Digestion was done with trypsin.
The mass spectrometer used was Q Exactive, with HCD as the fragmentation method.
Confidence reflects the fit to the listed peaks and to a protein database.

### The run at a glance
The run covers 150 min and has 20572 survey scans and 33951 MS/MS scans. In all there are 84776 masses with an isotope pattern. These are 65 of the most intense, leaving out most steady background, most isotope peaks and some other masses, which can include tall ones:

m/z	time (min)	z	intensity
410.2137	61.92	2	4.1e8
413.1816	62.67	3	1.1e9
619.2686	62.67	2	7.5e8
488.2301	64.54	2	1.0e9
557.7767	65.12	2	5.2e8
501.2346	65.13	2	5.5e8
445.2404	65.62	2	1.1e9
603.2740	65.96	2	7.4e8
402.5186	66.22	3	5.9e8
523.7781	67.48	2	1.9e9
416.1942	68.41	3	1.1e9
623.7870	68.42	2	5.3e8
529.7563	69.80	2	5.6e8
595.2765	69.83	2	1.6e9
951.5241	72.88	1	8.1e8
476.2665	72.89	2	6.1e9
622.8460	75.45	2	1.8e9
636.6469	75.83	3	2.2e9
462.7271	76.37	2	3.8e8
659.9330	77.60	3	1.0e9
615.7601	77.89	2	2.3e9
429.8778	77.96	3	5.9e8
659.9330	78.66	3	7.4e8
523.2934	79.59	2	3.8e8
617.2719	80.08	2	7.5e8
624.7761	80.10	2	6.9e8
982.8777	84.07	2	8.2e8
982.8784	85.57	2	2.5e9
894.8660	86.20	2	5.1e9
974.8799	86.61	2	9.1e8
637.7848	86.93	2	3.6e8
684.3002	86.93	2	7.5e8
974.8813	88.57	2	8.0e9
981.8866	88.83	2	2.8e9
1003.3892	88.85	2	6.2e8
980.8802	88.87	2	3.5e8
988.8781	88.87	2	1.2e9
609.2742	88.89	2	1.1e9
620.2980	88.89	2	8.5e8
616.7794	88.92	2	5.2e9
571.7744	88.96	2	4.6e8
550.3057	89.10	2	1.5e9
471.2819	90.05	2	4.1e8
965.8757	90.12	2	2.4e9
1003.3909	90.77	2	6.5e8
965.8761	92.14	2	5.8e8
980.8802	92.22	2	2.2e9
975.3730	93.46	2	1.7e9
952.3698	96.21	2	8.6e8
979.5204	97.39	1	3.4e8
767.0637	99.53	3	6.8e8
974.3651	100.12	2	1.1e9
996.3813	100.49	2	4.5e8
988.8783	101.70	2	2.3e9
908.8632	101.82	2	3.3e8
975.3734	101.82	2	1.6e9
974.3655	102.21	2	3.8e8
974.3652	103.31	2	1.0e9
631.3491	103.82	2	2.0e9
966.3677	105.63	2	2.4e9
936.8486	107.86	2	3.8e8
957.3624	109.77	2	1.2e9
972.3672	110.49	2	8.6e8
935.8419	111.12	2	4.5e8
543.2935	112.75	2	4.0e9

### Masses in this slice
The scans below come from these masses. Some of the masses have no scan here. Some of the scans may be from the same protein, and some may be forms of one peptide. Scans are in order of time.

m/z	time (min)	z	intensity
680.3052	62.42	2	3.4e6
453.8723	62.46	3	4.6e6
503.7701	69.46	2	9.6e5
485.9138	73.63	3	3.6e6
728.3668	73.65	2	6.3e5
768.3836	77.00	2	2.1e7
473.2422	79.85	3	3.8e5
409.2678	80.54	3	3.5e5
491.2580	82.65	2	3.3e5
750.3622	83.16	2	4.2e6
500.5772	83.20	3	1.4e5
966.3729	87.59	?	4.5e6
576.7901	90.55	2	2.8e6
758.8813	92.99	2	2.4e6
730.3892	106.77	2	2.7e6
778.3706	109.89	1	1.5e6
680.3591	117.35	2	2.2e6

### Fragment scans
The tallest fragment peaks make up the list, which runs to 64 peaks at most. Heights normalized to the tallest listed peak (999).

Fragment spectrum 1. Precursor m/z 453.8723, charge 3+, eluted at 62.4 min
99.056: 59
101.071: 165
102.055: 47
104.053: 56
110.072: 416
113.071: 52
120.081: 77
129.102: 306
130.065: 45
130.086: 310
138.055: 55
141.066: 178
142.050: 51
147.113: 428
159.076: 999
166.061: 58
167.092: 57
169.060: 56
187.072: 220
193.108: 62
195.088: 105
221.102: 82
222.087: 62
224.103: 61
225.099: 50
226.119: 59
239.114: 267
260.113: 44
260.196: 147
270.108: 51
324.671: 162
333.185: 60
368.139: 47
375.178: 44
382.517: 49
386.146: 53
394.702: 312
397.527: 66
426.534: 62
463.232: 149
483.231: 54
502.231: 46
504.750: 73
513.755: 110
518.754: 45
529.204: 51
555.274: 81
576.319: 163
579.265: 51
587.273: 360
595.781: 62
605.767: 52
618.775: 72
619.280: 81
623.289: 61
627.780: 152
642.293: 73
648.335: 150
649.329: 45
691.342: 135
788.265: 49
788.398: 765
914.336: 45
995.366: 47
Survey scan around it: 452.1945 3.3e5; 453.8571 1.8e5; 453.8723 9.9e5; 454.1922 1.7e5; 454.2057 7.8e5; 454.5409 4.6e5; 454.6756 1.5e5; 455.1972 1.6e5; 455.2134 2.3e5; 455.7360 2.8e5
Assigned peaks:
- immonium Q, 101.071
- immonium M, 104.053
- immonium H, 110.072
- y1-18, 129.102
- y1-17, 130.086
- y1, 147.113
- a2, 159.076
- b2-18, 169.060
- b2, 187.072
- int(TH-18), 221.102
- int(TH), 239.114
- y2, 260.196
- b3-64, 270.108
- y7(2+), 394.702
- y8(2+), 463.232
- y9-18(2+), 504.750
- y9(2+), 513.755
- int(PDGMQ), 529.204
- y10-64(2+), 555.274
- y5, 576.319
- y10(2+), 587.273
- int(PDGMQI), 642.293
- y6, 691.342
- y7, 788.398
Match: DAM[+15.9949]THPDGMQIK - 99%

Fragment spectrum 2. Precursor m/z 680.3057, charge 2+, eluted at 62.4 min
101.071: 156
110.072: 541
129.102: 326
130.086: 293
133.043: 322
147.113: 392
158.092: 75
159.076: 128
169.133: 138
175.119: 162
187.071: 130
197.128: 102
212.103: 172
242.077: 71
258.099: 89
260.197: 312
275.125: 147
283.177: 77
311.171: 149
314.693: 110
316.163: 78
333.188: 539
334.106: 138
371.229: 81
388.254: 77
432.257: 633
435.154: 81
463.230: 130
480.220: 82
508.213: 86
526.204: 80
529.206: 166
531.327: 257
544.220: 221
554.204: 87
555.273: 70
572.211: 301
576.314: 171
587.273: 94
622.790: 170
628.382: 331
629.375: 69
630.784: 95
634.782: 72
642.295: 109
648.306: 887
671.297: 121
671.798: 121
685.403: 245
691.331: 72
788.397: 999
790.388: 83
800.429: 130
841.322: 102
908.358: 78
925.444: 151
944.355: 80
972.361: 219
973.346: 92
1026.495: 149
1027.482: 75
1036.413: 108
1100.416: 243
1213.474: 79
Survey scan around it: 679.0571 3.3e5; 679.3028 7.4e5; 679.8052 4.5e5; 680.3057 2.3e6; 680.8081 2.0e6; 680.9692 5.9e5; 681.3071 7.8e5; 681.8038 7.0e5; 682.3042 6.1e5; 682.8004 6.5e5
Same neutral mass as scan 1, at another charge and at about the same time. Shared peaks include scan 1's b2, y1, y2, y5, y6, y7, y8(2+) and y10(2+).
Assigned peaks:
- immonium Q, 101.071
- immonium H, 110.072
- y1-18, 129.102
- y1-17, 130.086
- y1, 147.113
- a2, 159.076
- b2, 187.071
- y2, 260.197
- b3, 334.106
- y3-17, 371.229
- y3, 388.254
- b4, 435.154
- y8(2+), 463.230
- b5-64, 508.213
- int(PDGMQ), 529.206
- a5, 544.220
- b5-18, 554.204
- y10-64(2+), 555.273
- b5, 572.211
- y5, 576.314
- y10(2+), 587.273
- y11(2+), 622.790
- int(PDGMQI), 642.295
- precursor-64(2+), 648.306
- precursor-18(2+), 671.297
- precursor-17(2+), 671.798
- y6, 691.331
- y7, 788.397
- b8, 841.322
- b9-64, 908.358
- y8, 925.444
- a9, 944.355
- b9, 972.361
- y9, 1026.495
- b10-64, 1036.413
- b10, 1100.416
- b11, 1213.474
Match: DAM[+15.9949]THPDGMQIK - 99%

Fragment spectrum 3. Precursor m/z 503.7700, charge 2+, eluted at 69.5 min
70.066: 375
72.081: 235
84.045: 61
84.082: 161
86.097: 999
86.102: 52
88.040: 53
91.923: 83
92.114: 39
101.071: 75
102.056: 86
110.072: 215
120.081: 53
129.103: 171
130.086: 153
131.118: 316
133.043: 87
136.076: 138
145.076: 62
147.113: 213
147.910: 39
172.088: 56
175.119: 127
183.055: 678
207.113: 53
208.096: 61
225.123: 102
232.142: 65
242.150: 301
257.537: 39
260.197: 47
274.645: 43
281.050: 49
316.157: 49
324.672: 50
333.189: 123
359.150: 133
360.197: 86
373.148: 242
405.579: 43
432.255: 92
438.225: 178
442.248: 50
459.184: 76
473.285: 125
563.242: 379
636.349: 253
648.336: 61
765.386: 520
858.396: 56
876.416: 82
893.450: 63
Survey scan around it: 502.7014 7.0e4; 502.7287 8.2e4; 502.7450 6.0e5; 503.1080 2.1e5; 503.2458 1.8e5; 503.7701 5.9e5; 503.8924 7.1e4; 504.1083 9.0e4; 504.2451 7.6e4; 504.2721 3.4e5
Assigned peaks:
- immonium E-18, 84.045
- immonium L/I, 86.097
- immonium Q, 101.071
- immonium E, 102.056
- immonium Y, 136.076
- y1, 175.119
- b2-17, 225.123
- y2, 232.142
- b2, 242.150
- y3, 360.197
- y7-18(2+), 438.225
- y4, 473.285
- y5, 636.349
- y6, 765.386
- y7-17, 876.416
- y7, 893.450
Match: LQEYLQGR - 99%

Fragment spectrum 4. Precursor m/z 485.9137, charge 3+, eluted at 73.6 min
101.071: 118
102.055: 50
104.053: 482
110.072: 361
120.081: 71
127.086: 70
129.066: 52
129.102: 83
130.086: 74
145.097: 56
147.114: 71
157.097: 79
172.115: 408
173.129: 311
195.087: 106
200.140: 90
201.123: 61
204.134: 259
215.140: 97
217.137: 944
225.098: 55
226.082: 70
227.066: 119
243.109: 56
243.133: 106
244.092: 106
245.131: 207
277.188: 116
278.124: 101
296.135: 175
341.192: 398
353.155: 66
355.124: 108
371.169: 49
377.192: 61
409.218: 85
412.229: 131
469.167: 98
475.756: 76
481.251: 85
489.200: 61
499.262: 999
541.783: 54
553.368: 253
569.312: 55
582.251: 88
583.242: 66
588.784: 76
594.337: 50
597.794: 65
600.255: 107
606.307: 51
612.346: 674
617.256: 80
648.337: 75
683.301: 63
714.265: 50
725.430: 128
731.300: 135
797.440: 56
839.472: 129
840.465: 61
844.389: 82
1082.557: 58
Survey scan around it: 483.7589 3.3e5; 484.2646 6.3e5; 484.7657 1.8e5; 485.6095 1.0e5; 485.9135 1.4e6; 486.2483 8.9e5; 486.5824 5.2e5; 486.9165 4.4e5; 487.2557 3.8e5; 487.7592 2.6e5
Assigned peaks:
- immonium Q, 101.071
- immonium E, 102.055
- immonium M, 104.053
- immonium H, 110.072
- y1-18, 129.102
- y1-17, 130.086
- y1, 147.114
- int(IS-28), 173.129
- int(HG), 195.087
- int(IS), 201.123
- y2, 204.134
- int(LE-28), 215.140
- a2, 217.137
- int(QN), 243.109
- int(LE), 243.133
- int(DQ), 244.092
- b2, 245.131
- int(SAH-18), 278.124
- int(SAH), 296.135
- y3, 341.192
- int(SAHG), 353.155
- int(ISAH), 409.218
- y4, 412.229
- y9-17(2+), 475.756
- y5-18, 481.251
- b4, 489.200
- y5, 499.262
- y10(2+), 541.783
- y6-18, 594.337
- y11-17(2+), 597.794
- y11(2+), 606.307
- y6, 612.346
- b5, 617.256
- y7, 725.430
- b6, 731.300
- y8, 839.472
- b7, 844.389
- y10, 1082.557
Match: MLEDQNLISAHGK - 99%

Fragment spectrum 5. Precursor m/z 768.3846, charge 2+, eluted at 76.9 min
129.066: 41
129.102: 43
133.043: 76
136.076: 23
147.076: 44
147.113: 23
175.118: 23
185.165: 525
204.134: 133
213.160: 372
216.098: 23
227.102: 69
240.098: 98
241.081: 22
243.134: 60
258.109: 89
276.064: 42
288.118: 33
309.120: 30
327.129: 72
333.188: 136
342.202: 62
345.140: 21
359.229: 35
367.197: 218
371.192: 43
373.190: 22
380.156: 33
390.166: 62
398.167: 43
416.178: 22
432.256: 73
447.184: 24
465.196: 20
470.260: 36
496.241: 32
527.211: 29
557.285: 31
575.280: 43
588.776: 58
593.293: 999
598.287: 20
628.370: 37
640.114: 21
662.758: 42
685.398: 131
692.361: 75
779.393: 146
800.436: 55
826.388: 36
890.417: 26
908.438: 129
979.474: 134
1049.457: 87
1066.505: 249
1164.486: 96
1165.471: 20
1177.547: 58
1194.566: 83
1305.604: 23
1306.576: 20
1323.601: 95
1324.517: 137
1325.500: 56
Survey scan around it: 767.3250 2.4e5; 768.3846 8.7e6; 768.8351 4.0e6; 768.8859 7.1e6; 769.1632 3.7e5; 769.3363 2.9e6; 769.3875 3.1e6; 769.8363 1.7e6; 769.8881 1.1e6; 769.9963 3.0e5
Assigned peaks: none made
Match: no peptide assigned

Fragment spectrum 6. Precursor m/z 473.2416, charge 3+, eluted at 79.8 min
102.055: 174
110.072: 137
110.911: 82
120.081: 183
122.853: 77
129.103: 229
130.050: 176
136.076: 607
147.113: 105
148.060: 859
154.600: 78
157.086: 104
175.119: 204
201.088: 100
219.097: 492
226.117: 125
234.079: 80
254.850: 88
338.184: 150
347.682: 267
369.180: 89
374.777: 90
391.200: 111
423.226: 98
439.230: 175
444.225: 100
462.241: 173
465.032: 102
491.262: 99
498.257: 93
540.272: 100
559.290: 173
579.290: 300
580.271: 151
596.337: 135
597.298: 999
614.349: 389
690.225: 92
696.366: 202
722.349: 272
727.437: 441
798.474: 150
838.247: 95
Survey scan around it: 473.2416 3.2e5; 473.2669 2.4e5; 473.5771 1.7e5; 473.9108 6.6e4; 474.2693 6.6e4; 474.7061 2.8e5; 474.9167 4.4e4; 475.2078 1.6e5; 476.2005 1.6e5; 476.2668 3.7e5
Assigned peaks:
- immonium F, 120.081
- immonium Y, 136.076
- y1, 175.119
- b2-18, 226.117
- y2, 338.184
- y3, 439.230
- b4-18, 444.225
- b4, 462.241
- y4, 540.272
- b5, 559.290
- y5-18, 579.290
- y5-17, 580.271
- y5, 597.298
- y6, 696.366
- b6, 722.349
Match: KDAFPYVGTTYR - 99%

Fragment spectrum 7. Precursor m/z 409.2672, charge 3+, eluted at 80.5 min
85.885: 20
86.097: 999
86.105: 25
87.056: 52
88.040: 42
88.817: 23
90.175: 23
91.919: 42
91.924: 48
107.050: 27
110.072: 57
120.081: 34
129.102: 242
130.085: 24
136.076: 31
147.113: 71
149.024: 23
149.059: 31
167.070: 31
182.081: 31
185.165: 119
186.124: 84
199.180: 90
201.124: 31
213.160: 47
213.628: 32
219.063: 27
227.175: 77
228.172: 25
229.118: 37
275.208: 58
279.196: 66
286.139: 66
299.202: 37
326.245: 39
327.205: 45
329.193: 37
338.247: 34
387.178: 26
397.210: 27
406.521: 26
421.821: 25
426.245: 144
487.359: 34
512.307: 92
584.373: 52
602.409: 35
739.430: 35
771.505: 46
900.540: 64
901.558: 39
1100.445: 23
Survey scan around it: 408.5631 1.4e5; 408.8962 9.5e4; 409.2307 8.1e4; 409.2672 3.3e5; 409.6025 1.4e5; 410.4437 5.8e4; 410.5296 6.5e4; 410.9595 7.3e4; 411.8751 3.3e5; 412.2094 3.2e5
Assigned peaks:
- immonium L/I, 86.097
- immonium N, 87.056
- y1-18, 129.102
- y1-17, 130.085
- y1, 147.113
- int(IV-28), 185.165
- a2, 199.180
- int(VE-28), 201.124
- int(IV), 213.160
- b2, 227.175
- int(VK), 228.172
- int(VE), 229.118
- y2, 275.208
- int(VEG), 286.139
- b3, 326.245
- int(NLV), 327.205
- y4, 487.359
- b5, 512.307
- y5-17, 584.373
- b7, 739.430
- y7, 771.505
- y8, 900.540
Match: IIVEGINLVKK - 99%

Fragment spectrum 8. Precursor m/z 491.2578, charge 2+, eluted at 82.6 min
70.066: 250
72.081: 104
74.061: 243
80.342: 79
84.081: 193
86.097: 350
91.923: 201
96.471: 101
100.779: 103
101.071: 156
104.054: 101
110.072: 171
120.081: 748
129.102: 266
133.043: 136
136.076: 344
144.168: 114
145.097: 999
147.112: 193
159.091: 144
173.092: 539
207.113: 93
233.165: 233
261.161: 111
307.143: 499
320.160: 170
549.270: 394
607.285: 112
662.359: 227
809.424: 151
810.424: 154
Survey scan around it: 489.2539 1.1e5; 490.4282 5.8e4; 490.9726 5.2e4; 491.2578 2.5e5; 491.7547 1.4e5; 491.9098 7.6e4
Assigned peaks:
- a1, 74.061
- immonium K-17, 84.081
- immonium L/I, 86.097
- immonium F, 120.081
- y1-18, 129.102
- immonium C(cam), 133.043
- a2, 145.097
- y1, 147.112
- b2, 173.092
- int(FI-28), 233.165
- int(FI), 261.161
- y2, 307.143
- b3, 320.160
- y4, 549.270
- y5, 662.359
- y6, 809.424
- y6 isotope, 810.424
Match: TAFILEC[+57.0215]K - 99%

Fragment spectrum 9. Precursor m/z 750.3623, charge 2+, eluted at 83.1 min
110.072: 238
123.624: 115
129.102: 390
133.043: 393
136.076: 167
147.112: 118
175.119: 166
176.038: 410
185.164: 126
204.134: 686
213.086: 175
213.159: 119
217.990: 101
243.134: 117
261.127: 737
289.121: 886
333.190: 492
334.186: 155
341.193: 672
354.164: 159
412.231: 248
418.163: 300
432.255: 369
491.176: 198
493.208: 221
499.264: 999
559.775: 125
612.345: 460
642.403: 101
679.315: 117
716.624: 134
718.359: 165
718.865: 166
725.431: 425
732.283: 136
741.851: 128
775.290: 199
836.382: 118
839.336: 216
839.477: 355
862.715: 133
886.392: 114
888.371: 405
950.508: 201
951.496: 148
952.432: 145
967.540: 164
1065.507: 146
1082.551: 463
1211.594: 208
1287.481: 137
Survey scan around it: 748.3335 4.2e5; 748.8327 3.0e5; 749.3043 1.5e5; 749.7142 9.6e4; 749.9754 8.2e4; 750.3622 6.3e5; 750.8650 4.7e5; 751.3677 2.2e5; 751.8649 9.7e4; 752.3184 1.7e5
Relative to scan 4, the neutral mass is about 43.99 Da heavier. Recurring here: that scan's y2, y3, y4, y5, y6, y7, y8 and y10. Shifted by that mass: that scan's b2 to 289.121, b6 to 775.290, b7 to 888.371.
Assigned peaks:
- immonium H, 110.072
- y1-18, 129.102
- y1, 147.112
- b1, 176.038
- y2, 204.134
- int(LE), 243.134
- a2, 261.127
- b2, 289.121
- y3, 341.193
- b3-64, 354.164
- y4, 412.231
- b3, 418.163
- y5, 499.264
- y6, 612.345
- precursor-64(2+), 718.359
- precursor-64(2+) isotope, 718.865
- y7, 725.431
- precursor-17(2+), 741.851
- b6, 775.290
- y8, 839.477
- b7, 888.371
- y9-17, 950.508
- y9, 967.540
- y10, 1082.551
- y11, 1211.594
Match: [+27.9949]-M[+15.9949]LEDQNLISAHGK - 90%

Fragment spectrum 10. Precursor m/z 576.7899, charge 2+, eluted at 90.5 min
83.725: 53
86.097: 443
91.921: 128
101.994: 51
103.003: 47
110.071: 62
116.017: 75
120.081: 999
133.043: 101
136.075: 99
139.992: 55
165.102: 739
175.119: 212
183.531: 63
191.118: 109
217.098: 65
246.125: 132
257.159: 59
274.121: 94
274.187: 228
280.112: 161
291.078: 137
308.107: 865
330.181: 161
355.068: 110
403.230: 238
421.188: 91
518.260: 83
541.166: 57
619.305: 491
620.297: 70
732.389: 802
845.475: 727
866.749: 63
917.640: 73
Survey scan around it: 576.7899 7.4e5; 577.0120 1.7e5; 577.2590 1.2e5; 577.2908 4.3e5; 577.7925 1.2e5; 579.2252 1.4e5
Assigned peaks:
- immonium L/I, 86.097
- immonium F, 120.081
- immonium C(cam), 133.043
- y1, 175.119
- int(C[+57.0215]I-28), 246.125
- y2-17, 257.159
- int(C[+57.0215]I), 274.121
- y2, 274.187
- a2, 280.112
- b2, 308.107
- y3, 403.230
- b3, 421.188
- y4, 518.260
- y5, 619.305
- y6, 732.389
- y7, 845.475
Match: FC[+57.0215]IITDEVR - 99%

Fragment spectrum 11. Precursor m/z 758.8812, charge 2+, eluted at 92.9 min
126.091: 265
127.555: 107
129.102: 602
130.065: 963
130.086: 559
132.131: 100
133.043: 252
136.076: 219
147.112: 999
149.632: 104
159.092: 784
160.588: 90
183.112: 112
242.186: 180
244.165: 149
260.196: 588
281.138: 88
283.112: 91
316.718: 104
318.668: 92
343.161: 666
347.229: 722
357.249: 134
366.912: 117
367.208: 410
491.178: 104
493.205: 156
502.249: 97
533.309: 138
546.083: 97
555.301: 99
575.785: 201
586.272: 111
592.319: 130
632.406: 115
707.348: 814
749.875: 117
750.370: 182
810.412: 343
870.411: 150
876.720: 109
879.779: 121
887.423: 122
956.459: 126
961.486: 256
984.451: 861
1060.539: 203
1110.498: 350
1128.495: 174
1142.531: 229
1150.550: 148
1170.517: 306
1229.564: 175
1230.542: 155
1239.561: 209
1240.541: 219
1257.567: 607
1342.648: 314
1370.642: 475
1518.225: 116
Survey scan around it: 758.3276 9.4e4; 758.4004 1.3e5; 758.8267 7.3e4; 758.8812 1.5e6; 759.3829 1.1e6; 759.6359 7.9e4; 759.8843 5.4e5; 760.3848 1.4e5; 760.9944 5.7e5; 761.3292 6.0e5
Assigned peaks:
- y1-18, 129.102
- y1-17, 130.086
- immonium Y, 136.076
- y1, 147.112
- immonium W, 159.092
- a2, 183.112
- y2-18, 242.186
- y2, 260.196
- y3, 347.229
- b3, 367.208
- y4, 533.309
- b6, 592.319
- b7, 707.348
- precursor-18(2+), 749.875
- precursor-17(2+), 750.370
- y6, 810.412
- b8, 870.411
- a9, 956.459
- b9, 984.451
- y10, 1150.550
- a11, 1229.564
- b11-18, 1239.561
- b11-17, 1240.541
- b11, 1257.567
- a12, 1342.648
- b12, 1370.642
Match: [-17.0265]-QVRPGADYNWSLK - 99%

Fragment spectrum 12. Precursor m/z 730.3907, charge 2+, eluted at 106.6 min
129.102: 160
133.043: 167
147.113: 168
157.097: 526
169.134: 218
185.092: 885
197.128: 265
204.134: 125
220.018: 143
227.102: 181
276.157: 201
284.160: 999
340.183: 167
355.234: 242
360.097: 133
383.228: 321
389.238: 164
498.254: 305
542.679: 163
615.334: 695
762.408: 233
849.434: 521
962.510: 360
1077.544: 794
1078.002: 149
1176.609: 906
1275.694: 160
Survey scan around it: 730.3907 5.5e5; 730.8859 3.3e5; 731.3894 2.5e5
Assigned peaks: none made
Match: not identified

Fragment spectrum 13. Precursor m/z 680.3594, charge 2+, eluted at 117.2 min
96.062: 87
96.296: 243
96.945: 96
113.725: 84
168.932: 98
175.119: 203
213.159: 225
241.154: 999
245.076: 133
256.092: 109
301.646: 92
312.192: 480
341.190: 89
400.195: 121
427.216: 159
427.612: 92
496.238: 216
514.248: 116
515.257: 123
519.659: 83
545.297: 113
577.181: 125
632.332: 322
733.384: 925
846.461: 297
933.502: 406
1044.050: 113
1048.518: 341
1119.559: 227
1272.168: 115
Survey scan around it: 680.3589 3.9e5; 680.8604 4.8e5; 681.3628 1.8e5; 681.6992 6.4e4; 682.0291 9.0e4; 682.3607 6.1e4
Assigned peaks:
- y1, 175.119
- a2, 213.159
- b2, 241.154
- b3, 312.192
- b4, 427.216
- b5-18, 496.238
- b5, 514.248
- y4, 545.297
- y5, 632.332
- y6, 733.384
- y7, 846.461
- y8, 933.502
- y9, 1048.518
- y10, 1119.559
Match: [+27.9949]-LVADSITSQLER - 90%

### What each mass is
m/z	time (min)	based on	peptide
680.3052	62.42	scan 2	DAM[+15.9949]THPDGMQIK
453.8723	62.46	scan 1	DAM[+15.9949]THPDGMQIK
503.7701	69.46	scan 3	LQEYLQGR
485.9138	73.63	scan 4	MLEDQNLISAHGK
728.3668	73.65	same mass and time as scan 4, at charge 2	MLEDQNLISAHGK
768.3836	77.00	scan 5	unknown
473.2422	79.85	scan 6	KDAFPYVGTTYR
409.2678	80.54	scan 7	IIVEGINLVKK
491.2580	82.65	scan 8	TAFILEC[+57.0215]K
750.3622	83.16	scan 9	[+27.9949]-M[+15.9949]LEDQNLISAHGK
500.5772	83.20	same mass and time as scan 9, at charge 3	[+27.9949]-M[+15.9949]LEDQNLISAHGK
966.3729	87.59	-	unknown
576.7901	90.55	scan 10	FC[+57.0215]IITDEVR
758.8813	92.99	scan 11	[-17.0265]-QVRPGADYNWSLK
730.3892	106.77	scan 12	unknown
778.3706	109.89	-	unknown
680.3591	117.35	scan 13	[+27.9949]-LVADSITSQLER